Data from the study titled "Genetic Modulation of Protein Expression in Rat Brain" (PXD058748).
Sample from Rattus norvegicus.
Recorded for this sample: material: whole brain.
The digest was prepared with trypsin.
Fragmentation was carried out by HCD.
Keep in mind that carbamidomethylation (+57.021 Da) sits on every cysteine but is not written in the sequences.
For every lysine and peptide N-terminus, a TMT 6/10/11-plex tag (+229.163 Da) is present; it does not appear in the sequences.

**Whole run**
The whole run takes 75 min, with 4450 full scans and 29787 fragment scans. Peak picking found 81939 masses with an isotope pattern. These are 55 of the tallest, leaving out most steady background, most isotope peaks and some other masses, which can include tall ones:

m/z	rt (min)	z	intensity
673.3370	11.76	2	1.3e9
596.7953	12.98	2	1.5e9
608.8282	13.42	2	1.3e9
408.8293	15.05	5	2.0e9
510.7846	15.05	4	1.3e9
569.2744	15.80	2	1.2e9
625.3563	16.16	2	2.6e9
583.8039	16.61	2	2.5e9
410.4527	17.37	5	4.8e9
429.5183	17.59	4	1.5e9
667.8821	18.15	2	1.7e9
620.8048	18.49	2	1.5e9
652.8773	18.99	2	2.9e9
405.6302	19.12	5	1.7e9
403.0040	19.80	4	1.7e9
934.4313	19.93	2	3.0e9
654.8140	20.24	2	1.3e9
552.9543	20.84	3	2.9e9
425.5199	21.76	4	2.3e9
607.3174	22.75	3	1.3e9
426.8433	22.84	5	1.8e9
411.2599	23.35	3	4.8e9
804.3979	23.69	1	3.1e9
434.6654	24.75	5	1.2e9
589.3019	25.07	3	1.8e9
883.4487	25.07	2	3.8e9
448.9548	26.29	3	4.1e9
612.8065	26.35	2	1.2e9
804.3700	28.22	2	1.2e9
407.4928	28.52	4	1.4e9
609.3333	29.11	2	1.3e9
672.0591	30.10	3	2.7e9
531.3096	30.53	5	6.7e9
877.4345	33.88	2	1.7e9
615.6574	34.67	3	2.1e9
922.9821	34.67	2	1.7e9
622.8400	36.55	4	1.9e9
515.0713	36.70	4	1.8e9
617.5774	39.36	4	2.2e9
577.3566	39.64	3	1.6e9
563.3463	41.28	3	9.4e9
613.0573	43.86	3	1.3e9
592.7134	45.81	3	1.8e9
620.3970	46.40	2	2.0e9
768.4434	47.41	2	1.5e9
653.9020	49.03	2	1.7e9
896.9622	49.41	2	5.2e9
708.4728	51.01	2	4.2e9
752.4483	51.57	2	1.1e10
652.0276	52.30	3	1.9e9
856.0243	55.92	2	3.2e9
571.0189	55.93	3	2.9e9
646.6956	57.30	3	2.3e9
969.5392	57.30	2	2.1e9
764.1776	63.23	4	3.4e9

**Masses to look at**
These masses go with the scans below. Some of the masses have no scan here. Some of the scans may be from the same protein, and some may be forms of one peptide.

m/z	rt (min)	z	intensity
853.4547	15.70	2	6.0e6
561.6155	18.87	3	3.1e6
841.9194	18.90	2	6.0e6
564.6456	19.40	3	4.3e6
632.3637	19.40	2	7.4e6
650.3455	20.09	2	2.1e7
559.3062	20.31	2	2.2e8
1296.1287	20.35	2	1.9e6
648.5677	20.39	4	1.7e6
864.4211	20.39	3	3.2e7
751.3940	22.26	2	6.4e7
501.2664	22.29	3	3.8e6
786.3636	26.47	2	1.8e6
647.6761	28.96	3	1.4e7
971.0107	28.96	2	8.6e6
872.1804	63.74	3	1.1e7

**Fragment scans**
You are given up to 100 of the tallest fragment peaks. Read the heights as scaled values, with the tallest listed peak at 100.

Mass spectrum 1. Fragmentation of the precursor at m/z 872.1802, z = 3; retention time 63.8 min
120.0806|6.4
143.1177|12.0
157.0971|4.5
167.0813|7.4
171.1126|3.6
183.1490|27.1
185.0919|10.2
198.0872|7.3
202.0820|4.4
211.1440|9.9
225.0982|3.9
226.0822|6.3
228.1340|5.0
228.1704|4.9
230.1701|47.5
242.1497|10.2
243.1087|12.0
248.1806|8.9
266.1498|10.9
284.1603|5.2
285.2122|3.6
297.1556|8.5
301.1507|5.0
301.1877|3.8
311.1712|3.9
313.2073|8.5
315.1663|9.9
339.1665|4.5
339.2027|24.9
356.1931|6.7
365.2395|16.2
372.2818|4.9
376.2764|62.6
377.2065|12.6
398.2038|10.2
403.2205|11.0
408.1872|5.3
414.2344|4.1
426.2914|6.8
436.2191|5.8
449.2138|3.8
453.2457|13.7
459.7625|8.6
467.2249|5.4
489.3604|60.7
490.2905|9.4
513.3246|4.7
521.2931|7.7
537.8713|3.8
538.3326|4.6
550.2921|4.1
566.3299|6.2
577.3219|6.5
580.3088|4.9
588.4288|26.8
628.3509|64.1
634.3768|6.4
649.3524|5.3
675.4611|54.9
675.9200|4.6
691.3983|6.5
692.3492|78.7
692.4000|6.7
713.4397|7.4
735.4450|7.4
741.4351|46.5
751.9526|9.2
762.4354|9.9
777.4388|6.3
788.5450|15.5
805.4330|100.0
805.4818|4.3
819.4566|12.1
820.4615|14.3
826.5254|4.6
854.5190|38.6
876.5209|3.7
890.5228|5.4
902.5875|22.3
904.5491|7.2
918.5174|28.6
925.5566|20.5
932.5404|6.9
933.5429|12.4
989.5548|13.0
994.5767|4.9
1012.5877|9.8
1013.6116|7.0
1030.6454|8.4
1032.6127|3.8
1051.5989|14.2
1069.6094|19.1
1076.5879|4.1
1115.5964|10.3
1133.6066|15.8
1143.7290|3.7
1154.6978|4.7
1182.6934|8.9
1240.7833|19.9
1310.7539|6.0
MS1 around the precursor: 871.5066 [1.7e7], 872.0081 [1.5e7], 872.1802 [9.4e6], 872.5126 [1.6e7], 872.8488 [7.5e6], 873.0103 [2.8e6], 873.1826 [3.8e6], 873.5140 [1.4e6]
Leading candidate: M(+15.99)ISDLIASGIQPLQNLSVLK (99%)
Annotated peaks: [(143.1177, "internal-GI-CO"), (171.1126, "internal-GI"), (183.1490, "internal-PL-CO"), (211.1440, "internal-PL"), (228.1340, "internal-NL"), (230.1701, "whole tag"), (242.1497, "internal-IQ"), (243.1087, "internal-QN"), (297.1556, "internal-NLS-H2O"), (315.1663, "internal-NLS"), (339.2027, "internal-IQP"), (356.1931, "internal-LQN"), (376.2764, "y1"), (377.2065, "b1"), (414.2344, "internal-NLSV"), (426.2914, "b2-CH4SO"), (453.2457, "internal-PLQN"), (489.3604, "y2"), (490.2905, "b2"), (513.3246, "b3-CH4SO"), (566.3299, "internal-PLQNL"), (577.3219, "b3"), (588.4288, "y3"), (628.3509, "b4-CH4SO"), (675.4611, "y4"), (675.9200, "y10-H2O^2"), (692.3492, "b4"), (741.4351, "b5-CH4SO"), (777.4388, "a5"), (788.5450, "y5"), (805.4330, "b5"), (854.5190, "b6-CH4SO"), (890.5228, "a6"), (902.5875, "y6"), (918.5174, "b6"), (925.5566, "b7-CH4SO"), (989.5548, "b7"), (1012.5877, "b8-CH4SO"), (1013.6116, "y7-NH3"), (1030.6454, "y7"), (1069.6094, "b9-CH4SO"), (1076.5879, "b8"), (1115.5964, "b9-H2O"), (1133.6066, "b9"), (1143.7290, "y8"), (1182.6934, "b10-CH4SO"), (1240.7833, "y9"), (1310.7539, "b11-CH4SO")]

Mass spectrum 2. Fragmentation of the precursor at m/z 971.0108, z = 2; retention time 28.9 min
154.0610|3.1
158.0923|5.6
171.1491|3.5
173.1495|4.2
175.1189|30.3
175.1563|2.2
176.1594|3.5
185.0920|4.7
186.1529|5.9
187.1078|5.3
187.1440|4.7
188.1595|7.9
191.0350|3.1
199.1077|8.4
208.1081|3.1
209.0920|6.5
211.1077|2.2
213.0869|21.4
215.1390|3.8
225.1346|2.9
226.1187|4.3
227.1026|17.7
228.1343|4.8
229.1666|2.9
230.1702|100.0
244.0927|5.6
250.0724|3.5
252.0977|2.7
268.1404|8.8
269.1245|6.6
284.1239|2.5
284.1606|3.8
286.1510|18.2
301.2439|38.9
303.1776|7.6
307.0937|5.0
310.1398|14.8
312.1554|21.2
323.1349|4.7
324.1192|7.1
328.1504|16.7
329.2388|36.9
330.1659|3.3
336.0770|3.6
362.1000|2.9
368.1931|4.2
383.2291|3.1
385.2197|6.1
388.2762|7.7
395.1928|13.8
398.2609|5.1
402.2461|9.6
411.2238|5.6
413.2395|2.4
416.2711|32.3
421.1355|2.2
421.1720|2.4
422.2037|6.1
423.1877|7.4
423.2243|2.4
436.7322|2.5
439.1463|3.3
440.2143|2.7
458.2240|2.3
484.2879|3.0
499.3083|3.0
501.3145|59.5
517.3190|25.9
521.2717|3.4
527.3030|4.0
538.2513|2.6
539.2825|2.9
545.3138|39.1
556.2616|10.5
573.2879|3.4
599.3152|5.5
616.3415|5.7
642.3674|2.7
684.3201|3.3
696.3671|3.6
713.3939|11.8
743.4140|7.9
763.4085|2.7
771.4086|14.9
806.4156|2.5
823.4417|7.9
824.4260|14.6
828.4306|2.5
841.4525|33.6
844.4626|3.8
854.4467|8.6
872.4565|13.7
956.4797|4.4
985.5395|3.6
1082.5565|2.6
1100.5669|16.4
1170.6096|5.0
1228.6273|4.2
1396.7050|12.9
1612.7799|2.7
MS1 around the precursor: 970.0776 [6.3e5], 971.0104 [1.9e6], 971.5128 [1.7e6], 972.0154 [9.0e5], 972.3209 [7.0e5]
Leading candidate: VSEPETIDQPDVVQR (99%)
Annotated peaks: [(158.0923, "y1-NH3"), (175.1189, "y1"), (185.0920, "internal-PD-CO"), (187.1440, "internal-TI-CO"), (199.1077, "internal-EP-CO"), (209.0920, "internal-EP-H2O"), (213.0869, "internal-PD"), (215.1390, "internal-TI"), (226.1187, "internal-QP"), (227.1026, "internal-EP"), (228.1343, "internal-VQ"), (230.1702, "whole tag"), (244.0927, "internal-DQ"), (286.1510, "y2-NH3"), (301.2439, "a1"), (303.1776, "y2"), (310.1398, "internal-PET-H2O"), (312.1554, "internal-PDV"), (328.1504, "internal-PET"), (329.2388, "b1"), (330.1659, "internal-TID"), (385.2197, "y3-NH3"), (388.2762, "a2"), (398.2609, "b2-H2O"), (402.2461, "y3"), (411.2238, "internal-PDVV"), (416.2711, "b2"), (440.2143, "internal-QPDV"), (458.2240, "internal-TIDQ"), (484.2879, "y4-NH3"), (501.3145, "y4"), (517.3190, "a3"), (527.3030, "b3-H2O"), (539.2825, "internal-PDVVQ"), (545.3138, "b3"), (556.2616, "internal-PETID"), (599.3152, "y5-NH3"), (616.3415, "y5"), (642.3674, "b4"), (684.3201, "internal-PETIDQ"), (696.3671, "y6-NH3"), (713.3939, "y6"), (743.4140, "a5"), (771.4086, "b5"), (823.4417, "y7-H2O"), (824.4260, "y7-NH3"), (841.4525, "y7"), (844.4626, "a6"), (854.4467, "b6-H2O"), (872.4565, "b6"), (956.4797, "y8"), (985.5395, "b7"), (1082.5565, "b8-H2O"), (1100.5669, "b8"), (1170.6096, "y10"), (1228.6273, "b9"), (1396.7050, "y12"), (1612.7799, "y14")]

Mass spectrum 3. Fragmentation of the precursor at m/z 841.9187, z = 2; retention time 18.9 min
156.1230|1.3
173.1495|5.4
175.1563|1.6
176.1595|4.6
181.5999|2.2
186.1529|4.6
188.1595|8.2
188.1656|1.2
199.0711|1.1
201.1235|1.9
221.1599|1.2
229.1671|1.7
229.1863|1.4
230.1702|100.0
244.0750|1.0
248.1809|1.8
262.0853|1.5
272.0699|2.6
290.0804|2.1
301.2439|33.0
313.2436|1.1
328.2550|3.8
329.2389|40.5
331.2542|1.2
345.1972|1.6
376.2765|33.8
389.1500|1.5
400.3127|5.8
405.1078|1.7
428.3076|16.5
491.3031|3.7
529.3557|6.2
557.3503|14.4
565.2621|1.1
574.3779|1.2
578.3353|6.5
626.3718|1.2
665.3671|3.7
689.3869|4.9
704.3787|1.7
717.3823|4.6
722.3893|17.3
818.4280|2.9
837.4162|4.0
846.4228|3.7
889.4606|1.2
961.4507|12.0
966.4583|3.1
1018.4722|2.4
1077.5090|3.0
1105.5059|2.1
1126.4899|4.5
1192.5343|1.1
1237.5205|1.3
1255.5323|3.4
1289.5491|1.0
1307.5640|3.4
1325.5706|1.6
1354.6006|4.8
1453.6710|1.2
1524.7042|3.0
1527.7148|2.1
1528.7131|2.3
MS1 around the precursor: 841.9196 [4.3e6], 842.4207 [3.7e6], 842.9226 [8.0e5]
Leading candidate: VVECEDGSSDK (99%)
Annotated peaks: [(230.1702, "whole tag"), (262.0853, "internal-EC-CO"), (272.0699, "internal-EC-H2O"), (290.0804, "internal-EC"), (301.2439, "a1"), (329.2389, "b1"), (376.2765, "y1"), (389.1500, "internal-VEC"), (400.3127, "a2"), (405.1078, "internal-CED"), (428.3076, "b2"), (491.3031, "y2"), (529.3557, "a3"), (557.3503, "b3"), (578.3353, "y3"), (665.3671, "y4"), (689.3869, "a4"), (704.3787, "y5-H2O"), (717.3823, "b4"), (722.3893, "y5"), (818.4280, "a5"), (837.4162, "y6"), (846.4228, "b5"), (961.4507, "b6"), (966.4583, "y7"), (1018.4722, "b7"), (1077.5090, "a8"), (1105.5059, "b8"), (1126.4899, "y8"), (1192.5343, "b9"), (1237.5205, "y9-H2O"), (1255.5323, "y9"), (1289.5491, "b10-H2O"), (1307.5640, "b10"), (1354.6006, "y10")]

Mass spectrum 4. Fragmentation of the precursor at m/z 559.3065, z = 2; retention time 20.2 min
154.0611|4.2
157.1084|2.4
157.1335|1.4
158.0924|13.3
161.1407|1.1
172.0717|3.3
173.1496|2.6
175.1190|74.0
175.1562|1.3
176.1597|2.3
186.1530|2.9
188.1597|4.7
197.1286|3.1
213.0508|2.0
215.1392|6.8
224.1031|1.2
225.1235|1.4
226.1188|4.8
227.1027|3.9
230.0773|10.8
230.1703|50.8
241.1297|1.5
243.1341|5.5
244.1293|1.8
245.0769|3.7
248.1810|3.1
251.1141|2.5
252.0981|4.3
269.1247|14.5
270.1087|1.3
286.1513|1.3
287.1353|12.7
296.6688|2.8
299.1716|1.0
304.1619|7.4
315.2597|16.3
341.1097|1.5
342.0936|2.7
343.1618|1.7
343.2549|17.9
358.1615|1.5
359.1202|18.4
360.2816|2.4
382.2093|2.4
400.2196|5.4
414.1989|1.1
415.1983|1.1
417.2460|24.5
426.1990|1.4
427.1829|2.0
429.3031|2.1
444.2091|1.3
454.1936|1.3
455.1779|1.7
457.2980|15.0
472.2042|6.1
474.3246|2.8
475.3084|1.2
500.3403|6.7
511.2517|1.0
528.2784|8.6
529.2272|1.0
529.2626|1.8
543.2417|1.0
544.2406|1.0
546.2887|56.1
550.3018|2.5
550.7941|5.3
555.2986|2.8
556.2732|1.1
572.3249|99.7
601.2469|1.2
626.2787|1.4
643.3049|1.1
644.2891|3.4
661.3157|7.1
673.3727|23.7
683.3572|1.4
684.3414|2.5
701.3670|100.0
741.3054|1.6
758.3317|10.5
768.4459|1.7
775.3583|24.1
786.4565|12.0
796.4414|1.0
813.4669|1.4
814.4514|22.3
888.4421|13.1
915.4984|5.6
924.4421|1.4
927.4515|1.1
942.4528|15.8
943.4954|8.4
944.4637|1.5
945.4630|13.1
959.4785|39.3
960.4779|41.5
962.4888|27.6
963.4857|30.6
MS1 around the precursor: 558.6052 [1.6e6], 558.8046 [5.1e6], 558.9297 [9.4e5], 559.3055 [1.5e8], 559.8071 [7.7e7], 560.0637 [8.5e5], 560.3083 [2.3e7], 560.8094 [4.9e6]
Leading candidate: INDEIER (99%)
Annotated peaks: [(157.1084, "y1-H2O"), (158.0924, "y1-NH3"), (175.1190, "y1"), (215.1392, "internal-EI-CO"), (225.1235, "internal-EI-H2O"), (230.0773, "internal-ND"), (230.1703, "whole tag"), (243.1341, "internal-EI"), (245.0769, "internal-DE"), (286.1513, "y2-H2O"), (287.1353, "y2-NH3"), (304.1619, "y2"), (315.2597, "a1"), (341.1097, "internal-NDE-H2O"), (343.2549, "b1"), (358.1615, "internal-DEI"), (359.1202, "internal-NDE"), (400.2196, "y3-NH3"), (417.2460, "y3"), (429.3031, "a2"), (457.2980, "b2"), (472.2042, "internal-NDEI"), (528.2784, "y4-H2O"), (529.2626, "y4-NH3"), (546.2887, "y4"), (550.3018, "p-H2O^2"), (550.7941, "p-NH3^2"), (555.2986, "b3-NH3"), (572.3249, "b3"), (643.3049, "y5-H2O"), (644.2891, "y5-NH3"), (661.3157, "y5"), (673.3727, "a4"), (683.3572, "b4-H2O"), (684.3414, "b4-NH3"), (701.3670, "b4"), (758.3317, "y6-NH3"), (775.3583, "y6"), (786.4565, "a5"), (796.4414, "b5-H2O"), (814.4514, "b5"), (915.4984, "a6"), (943.4954, "b6")]

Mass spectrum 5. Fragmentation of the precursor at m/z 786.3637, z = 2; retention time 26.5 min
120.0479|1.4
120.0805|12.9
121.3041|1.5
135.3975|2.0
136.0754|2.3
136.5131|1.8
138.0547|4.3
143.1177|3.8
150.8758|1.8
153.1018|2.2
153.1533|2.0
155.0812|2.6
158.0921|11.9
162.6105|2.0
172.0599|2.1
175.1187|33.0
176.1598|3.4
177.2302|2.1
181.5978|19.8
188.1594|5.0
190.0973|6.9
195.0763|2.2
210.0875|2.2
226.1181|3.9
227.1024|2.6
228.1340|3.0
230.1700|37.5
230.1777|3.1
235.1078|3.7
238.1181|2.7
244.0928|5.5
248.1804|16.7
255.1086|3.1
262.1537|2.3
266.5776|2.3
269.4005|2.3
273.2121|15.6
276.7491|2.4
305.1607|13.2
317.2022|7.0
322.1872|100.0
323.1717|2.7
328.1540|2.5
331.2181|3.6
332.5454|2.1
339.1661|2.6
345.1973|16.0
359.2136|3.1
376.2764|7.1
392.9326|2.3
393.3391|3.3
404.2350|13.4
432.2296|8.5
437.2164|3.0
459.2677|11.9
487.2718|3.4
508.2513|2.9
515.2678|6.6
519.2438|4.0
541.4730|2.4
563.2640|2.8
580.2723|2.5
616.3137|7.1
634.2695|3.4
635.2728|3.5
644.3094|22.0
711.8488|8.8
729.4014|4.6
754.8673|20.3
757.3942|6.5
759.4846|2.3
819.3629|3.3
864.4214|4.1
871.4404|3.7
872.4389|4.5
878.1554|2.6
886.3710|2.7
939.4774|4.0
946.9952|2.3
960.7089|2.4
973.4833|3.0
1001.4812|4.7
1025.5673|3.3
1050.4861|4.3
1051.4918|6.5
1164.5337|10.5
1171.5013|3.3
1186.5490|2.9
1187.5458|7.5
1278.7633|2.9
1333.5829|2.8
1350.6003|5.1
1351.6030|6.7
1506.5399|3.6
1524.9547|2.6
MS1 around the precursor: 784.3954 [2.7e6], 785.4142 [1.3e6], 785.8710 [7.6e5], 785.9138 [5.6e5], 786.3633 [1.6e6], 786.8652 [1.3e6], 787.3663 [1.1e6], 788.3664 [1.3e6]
Leading candidate: DSM(+15.99)EINEADFR (99%)
Annotated peaks: [(120.0805, "imm. F"), (158.0921, "y1-NH3"), (175.1187, "y1"), (230.1700, "whole tag"), (305.1607, "y2-NH3"), (317.2022, "a1"), (322.1872, "y2"), (345.1973, "b1"), (404.2350, "a2"), (432.2296, "b2"), (437.2164, "y3"), (508.2513, "y4"), (515.2678, "b3-CH4SO"), (644.3094, "b4-CH4SO"), (757.3942, "b5-CH4SO"), (864.4214, "y7"), (871.4404, "b6-CH4SO"), (1186.5490, "b9-CH4SO")]

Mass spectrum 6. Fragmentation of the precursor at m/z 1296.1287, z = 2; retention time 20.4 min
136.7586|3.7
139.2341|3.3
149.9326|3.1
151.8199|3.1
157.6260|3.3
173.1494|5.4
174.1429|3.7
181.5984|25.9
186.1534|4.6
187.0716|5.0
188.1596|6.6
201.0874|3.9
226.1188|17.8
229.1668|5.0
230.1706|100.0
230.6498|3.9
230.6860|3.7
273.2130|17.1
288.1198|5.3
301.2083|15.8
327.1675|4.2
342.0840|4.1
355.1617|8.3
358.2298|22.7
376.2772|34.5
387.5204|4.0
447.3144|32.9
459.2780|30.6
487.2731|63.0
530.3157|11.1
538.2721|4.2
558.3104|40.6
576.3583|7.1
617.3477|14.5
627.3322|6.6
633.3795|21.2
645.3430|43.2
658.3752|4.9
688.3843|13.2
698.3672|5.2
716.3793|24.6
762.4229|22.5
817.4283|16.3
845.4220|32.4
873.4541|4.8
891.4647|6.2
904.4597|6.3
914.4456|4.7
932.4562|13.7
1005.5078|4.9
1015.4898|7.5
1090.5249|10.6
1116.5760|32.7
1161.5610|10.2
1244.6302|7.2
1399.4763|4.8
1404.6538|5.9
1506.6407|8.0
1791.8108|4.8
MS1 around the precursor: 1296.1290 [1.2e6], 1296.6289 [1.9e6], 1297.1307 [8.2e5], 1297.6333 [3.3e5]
Leading candidate: AGEASAESTGAADGAPQEEGEAK (99%)
Annotated peaks: [(187.0716, "internal-GE"), (201.0874, "internal-EA"), (226.1188, "internal-PQ"), (230.1706, "whole tag"), (273.2130, "a1"), (288.1198, "internal-EAS"), (301.2083, "b1"), (355.1617, "internal-PQE"), (358.2298, "b2"), (376.2772, "y1"), (447.3144, "y2"), (459.2780, "a3"), (487.2731, "b3"), (530.3157, "a4"), (558.3104, "b4"), (576.3583, "y3"), (617.3477, "a5"), (627.3322, "b5-H2O"), (633.3795, "y4"), (645.3430, "b5"), (688.3843, "a6"), (698.3672, "b6-H2O"), (716.3793, "b6"), (762.4229, "y5"), (817.4283, "a7"), (845.4220, "b7"), (873.4541, "y6-H2O"), (891.4647, "y6"), (904.4597, "a8"), (914.4456, "b8-H2O"), (932.4562, "b8"), (1015.4898, "b9-H2O"), (1090.5249, "b10"), (1116.5760, "y8"), (1161.5610, "b11"), (1244.6302, "y10"), (1404.6538, "b14")]

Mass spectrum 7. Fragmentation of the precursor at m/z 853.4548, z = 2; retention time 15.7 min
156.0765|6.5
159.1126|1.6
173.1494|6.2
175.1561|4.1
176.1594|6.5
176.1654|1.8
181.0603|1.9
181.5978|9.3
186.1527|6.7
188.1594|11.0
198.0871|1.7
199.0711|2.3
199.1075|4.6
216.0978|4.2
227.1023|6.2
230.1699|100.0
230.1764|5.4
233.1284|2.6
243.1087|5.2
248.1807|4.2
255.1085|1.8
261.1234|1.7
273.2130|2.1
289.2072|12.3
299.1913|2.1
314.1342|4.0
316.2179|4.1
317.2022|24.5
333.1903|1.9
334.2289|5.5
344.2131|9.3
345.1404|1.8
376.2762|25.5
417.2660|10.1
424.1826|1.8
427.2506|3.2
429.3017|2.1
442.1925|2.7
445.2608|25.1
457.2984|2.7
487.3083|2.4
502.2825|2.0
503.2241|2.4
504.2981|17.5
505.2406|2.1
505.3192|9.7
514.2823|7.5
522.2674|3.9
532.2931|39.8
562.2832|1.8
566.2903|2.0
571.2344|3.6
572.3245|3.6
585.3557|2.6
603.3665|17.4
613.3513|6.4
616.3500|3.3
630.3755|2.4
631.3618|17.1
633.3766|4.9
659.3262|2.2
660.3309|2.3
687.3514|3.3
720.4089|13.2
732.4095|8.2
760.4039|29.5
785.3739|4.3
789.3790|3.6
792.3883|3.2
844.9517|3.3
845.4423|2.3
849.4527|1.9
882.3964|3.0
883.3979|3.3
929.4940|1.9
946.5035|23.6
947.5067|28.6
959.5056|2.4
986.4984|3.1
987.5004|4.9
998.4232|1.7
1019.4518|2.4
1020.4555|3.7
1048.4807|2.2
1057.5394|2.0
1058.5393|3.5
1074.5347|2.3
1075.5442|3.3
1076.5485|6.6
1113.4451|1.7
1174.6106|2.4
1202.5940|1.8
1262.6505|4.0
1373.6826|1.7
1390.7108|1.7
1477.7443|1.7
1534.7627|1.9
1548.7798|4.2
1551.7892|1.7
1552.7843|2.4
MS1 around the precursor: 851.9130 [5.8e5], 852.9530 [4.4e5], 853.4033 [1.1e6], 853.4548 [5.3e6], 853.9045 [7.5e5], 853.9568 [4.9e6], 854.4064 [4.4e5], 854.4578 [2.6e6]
Leading candidate: SQSVEPESQEK (99%)
Annotated peaks: [(198.0871, "internal-QS-H2O"), (199.1075, "internal-EP-CO"), (216.0978, "internal-QS"), (227.1023, "internal-EP"), (230.1699, "whole tag"), (289.2072, "a1"), (314.1342, "internal-PES"), (317.2022, "b1"), (345.1404, "internal-ESQ"), (376.2762, "y1"), (417.2660, "a2"), (427.2506, "b2-H2O"), (442.1925, "internal-PESQ"), (445.2608, "b2"), (487.3083, "y2-H2O"), (504.2981, "a3"), (505.3192, "y2"), (514.2823, "b3-H2O"), (532.2931, "b3"), (571.2344, "internal-PESQE"), (603.3665, "a4"), (613.3513, "b4-H2O"), (616.3500, "y3-NH3"), (631.3618, "b4"), (633.3766, "y3"), (720.4089, "y4"), (732.4095, "a5"), (760.4039, "b5"), (849.4527, "y5"), (946.5035, "y6"), (986.4984, "b7"), (1057.5394, "y7-H2O"), (1075.5442, "y7"), (1174.6106, "y8")]

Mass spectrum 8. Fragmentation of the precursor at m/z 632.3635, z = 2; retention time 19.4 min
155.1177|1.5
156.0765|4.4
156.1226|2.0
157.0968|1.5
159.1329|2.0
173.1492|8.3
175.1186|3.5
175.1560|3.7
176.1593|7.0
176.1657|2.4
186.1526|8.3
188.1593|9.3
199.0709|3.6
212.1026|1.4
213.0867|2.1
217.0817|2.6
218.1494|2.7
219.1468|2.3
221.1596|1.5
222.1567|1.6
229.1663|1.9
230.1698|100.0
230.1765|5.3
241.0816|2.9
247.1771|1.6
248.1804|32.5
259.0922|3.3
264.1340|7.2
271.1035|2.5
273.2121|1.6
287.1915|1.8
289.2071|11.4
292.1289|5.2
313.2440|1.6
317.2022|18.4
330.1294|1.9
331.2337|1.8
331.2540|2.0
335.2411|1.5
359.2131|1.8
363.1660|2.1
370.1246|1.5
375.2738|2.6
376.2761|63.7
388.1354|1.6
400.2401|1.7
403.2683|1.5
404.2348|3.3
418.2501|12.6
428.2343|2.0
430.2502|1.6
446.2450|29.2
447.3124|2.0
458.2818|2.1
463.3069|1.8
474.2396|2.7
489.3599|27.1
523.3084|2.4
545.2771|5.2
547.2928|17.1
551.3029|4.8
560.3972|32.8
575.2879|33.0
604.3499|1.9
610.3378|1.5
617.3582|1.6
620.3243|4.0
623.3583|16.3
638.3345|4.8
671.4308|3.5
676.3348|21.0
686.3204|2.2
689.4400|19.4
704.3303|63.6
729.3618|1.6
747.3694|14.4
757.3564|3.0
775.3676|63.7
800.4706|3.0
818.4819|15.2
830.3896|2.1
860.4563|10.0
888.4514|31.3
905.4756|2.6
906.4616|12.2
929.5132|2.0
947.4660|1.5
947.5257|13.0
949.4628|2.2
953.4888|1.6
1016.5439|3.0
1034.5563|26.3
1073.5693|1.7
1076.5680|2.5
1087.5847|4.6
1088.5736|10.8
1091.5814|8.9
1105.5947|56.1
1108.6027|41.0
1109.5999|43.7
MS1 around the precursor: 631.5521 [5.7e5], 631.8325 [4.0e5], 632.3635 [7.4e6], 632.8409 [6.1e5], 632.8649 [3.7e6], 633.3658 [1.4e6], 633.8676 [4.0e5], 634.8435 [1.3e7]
Leading candidate: SEEEALK (99%)
Annotated peaks: [(230.1698, "whole tag"), (241.0816, "internal-EE-H2O"), (259.0922, "internal-EE"), (289.2071, "a1"), (317.2022, "b1"), (330.1294, "internal-EEA"), (370.1246, "internal-EEE-H2O"), (376.2761, "y1"), (388.1354, "internal-EEE"), (418.2501, "a2"), (428.2343, "b2-H2O"), (446.2450, "b2"), (489.3599, "y2"), (547.2928, "a3"), (560.3972, "y3"), (575.2879, "b3"), (623.3583, "p-H2O^2"), (671.4308, "y4-H2O"), (676.3348, "a4"), (686.3204, "b4-H2O"), (689.4400, "y4"), (704.3303, "b4"), (747.3694, "a5"), (757.3564, "b5-H2O"), (775.3676, "b5"), (800.4706, "y5-H2O"), (818.4819, "y5"), (860.4563, "a6"), (888.4514, "b6"), (929.5132, "y6-H2O"), (947.5257, "y6")]

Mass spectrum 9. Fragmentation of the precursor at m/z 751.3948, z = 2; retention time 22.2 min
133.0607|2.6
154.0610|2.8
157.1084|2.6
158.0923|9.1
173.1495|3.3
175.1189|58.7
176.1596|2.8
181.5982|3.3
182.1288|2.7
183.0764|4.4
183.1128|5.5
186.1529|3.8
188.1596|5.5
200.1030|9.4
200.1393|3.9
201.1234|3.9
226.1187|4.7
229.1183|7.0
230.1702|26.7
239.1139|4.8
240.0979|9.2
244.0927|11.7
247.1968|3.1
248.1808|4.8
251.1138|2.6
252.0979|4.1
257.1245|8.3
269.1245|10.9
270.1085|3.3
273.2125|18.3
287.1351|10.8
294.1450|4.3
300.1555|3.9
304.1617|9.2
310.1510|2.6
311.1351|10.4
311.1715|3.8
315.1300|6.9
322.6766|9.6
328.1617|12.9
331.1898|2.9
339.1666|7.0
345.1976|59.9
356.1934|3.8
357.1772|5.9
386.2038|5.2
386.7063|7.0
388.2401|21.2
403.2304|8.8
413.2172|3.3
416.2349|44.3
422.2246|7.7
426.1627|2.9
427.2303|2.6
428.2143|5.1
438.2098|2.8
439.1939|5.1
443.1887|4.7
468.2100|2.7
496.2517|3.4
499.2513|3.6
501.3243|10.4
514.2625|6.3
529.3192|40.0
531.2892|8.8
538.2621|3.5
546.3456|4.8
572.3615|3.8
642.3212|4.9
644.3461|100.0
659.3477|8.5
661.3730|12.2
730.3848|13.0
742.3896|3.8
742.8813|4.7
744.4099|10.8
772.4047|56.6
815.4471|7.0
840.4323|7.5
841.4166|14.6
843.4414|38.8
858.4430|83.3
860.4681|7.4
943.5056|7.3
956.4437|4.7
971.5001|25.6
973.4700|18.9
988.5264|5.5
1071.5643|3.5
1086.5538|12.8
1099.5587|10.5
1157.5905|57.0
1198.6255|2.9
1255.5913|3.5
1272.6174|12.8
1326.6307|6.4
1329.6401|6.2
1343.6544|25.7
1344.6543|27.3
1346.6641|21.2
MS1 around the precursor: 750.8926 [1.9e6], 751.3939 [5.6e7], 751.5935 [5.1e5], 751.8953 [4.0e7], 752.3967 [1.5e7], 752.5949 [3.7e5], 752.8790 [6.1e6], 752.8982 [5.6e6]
Leading candidate: DALDQAQQVER (99%)
Annotated peaks: [(157.1084, "y1-H2O"), (158.0923, "y1-NH3"), (175.1189, "y1"), (200.1030, "internal-QA"), (201.1234, "internal-LD-CO"), (229.1183, "internal-LD"), (230.1702, "whole tag"), (244.0927, "internal-DQ"), (257.1245, "internal-QQ"), (287.1351, "y2-NH3"), (300.1555, "internal-ALD"), (304.1617, "y2"), (315.1300, "internal-DQA"), (328.1617, "internal-QAQ"), (345.1976, "b1"), (356.1934, "internal-QQV"), (357.1772, "internal-LDQ"), (386.2038, "y3-NH3"), (388.2401, "a2"), (403.2304, "y3"), (416.2349, "b2"), (427.2303, "internal-AQQV"), (428.2143, "internal-ALDQ"), (443.1887, "internal-DQAQ"), (501.3243, "a3"), (514.2625, "y4-NH3"), (529.3192, "b3"), (531.2892, "y4"), (642.3212, "y5-NH3"), (644.3461, "b4"), (659.3477, "y5"), (730.3848, "y6"), (742.3896, "p-H2O^2"), (742.8813, "p-NH3^2"), (744.4099, "a5"), (772.4047, "b5"), (815.4471, "a6"), (840.4323, "y7-H2O"), (841.4166, "y7-NH3"), (843.4414, "b6"), (858.4430, "y7"), (943.5056, "a7"), (956.4437, "y8-NH3"), (971.5001, "b7"), (973.4700, "y8"), (1071.5643, "a8"), (1086.5538, "y9"), (1099.5587, "b8"), (1157.5905, "y10"), (1198.6255, "b9")]

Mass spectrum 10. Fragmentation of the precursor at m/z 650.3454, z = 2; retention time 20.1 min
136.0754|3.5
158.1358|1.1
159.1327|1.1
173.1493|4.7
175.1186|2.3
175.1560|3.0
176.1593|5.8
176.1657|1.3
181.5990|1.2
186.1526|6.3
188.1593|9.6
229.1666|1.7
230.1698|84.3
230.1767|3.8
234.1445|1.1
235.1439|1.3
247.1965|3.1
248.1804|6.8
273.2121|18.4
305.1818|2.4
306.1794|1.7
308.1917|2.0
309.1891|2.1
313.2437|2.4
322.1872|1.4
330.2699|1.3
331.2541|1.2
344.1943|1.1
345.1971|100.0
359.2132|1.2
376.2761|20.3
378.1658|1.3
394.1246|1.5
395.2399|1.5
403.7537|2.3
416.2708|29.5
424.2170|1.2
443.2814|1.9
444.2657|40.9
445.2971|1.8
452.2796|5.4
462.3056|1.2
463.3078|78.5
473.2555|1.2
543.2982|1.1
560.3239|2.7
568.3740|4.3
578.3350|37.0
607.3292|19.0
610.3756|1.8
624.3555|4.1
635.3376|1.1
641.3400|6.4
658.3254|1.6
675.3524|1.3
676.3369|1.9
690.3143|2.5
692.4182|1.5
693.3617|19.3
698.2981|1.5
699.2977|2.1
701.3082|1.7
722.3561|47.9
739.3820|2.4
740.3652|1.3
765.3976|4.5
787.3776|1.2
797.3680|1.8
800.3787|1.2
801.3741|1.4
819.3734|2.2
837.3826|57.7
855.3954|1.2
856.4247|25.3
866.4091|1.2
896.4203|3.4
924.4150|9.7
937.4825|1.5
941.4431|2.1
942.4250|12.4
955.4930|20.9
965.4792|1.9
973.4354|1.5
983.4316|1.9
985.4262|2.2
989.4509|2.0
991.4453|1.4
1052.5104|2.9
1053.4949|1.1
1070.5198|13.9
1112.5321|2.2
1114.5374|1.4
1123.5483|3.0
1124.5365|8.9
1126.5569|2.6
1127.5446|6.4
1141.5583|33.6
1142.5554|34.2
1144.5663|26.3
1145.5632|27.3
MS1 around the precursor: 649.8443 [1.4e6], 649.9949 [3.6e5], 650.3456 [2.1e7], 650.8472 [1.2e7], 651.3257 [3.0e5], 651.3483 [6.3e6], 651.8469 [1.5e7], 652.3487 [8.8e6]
Leading candidate: DVYDDSK (99%)
Annotated peaks: [(136.0754, "imm. Y"), (230.1698, "whole tag"), (345.1971, "b1"), (376.2761, "y1"), (378.1658, "internal-VYD"), (394.1246, "internal-YDD"), (416.2708, "a2"), (444.2657, "b2"), (445.2971, "y2-H2O"), (463.3078, "y2"), (560.3239, "y3-H2O"), (578.3350, "y3"), (607.3292, "b3"), (641.3400, "p-H2O^2"), (675.3524, "y4-H2O"), (676.3369, "y4-NH3"), (693.3617, "y4"), (722.3561, "b4"), (819.3734, "b5-H2O"), (837.3826, "b5"), (856.4247, "y5"), (896.4203, "a6"), (924.4150, "b6"), (937.4825, "y6-H2O"), (955.4930, "y6")]

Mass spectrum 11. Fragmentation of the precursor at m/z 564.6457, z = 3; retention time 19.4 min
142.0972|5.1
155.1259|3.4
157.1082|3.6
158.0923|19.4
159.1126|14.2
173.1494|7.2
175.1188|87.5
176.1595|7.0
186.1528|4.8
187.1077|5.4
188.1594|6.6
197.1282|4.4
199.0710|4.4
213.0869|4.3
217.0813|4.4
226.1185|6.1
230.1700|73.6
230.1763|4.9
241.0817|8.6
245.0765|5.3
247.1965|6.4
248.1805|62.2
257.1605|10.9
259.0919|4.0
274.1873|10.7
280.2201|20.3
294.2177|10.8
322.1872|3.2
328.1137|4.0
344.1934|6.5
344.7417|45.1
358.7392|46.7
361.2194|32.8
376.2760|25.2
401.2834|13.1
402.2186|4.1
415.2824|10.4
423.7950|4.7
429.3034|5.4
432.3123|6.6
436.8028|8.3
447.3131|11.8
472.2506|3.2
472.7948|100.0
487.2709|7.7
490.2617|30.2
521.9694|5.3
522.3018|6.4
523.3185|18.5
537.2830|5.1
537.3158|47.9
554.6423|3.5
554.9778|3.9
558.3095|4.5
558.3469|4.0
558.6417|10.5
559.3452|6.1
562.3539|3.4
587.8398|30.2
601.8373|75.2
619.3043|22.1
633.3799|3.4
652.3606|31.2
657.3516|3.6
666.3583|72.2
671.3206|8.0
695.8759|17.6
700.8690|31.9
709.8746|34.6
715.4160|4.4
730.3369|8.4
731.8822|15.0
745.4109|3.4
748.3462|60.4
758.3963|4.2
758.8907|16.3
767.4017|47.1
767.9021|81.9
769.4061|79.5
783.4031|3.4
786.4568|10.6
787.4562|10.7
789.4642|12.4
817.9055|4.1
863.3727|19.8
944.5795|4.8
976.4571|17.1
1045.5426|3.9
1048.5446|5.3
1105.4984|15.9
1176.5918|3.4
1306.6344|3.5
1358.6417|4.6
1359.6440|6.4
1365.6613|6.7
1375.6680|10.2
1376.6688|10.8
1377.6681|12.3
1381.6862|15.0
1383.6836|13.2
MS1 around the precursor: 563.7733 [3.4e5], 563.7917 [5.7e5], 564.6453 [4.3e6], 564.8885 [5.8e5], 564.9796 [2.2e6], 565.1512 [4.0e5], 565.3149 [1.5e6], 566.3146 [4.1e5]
Leading candidate: KELDEEESVR (99%)
Annotated peaks: [(157.1082, "y1-H2O"), (158.0923, "y1-NH3"), (159.1126, "internal-SV-CO"), (175.1188, "y1"), (187.1077, "internal-SV"), (199.0710, "internal-ES-H2O"), (217.0813, "internal-ES"), (230.1700, "whole tag"), (241.0817, "internal-EE-H2O"), (245.0765, "internal-DE"), (257.1605, "y2-NH3"), (259.0919, "internal-EE"), (274.1873, "y2"), (294.2177, "b1^2"), (344.1934, "y3-NH3"), (358.7392, "b2^2"), (361.2194, "y3"), (415.2824, "b3^2"), (472.2506, "y4-H2O"), (472.7948, "b4^2"), (490.2617, "y4"), (537.3158, "b5^2"), (558.6417, "p-H2O^3"), (601.8373, "b6^2"), (619.3043, "y5"), (657.3516, "b7-H2O^2"), (666.3583, "b7^2"), (700.8690, "b8-H2O^2"), (709.8746, "b8^2"), (730.3369, "y6-H2O"), (748.3462, "y6"), (863.3727, "y7"), (944.5795, "b4"), (976.4571, "y8"), (1105.4984, "y9")]

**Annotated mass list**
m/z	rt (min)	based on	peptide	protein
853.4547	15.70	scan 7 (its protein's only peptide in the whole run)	SQSVEPESQEK	Prpf38b (rests on one peptide)
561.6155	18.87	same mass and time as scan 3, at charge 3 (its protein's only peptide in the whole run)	VVECEDGSSDK	Fam169a (rests on one peptide)
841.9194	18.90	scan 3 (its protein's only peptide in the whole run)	VVECEDGSSDK	Fam169a (rests on one peptide)
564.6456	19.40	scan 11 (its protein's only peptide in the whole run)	KELDEEESVR	Kifbp (rests on one peptide)
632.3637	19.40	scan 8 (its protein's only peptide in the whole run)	SEEEALK	Pik3cb (rests on one peptide)
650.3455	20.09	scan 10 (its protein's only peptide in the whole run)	DVYDDSK	Rps6ka1 (rests on one peptide)
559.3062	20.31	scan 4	INDEIER	Gnaq
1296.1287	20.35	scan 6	AGEASAESTGAADGAPQEEGEAK	Basp1
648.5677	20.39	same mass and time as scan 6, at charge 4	AGEASAESTGAADGAPQEEGEAK	Basp1
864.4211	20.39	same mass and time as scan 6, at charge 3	AGEASAESTGAADGAPQEEGEAK	Basp1
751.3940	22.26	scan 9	DALDQAQQVER	Clip2
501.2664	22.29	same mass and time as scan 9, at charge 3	DALDQAQQVER	Clip2
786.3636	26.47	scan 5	DSM(+15.99)EINEADFR	Arfgef3
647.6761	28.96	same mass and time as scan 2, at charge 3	VSEPETIDQPDVVQR	Arfgef3
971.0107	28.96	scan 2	VSEPETIDQPDVVQR	Arfgef3
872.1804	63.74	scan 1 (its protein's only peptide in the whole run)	M(+15.99)ISDLIASGIQPLQNLSVLK	Gstz1 (rests on one peptide)

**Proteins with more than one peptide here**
- Scans 2 and 5: 2 peptides of ARFGEF family member 3 (Arfgef3, A0A8I5ZMK5). These scans cover residues 470-480 and 547-561 of its 2171 residues.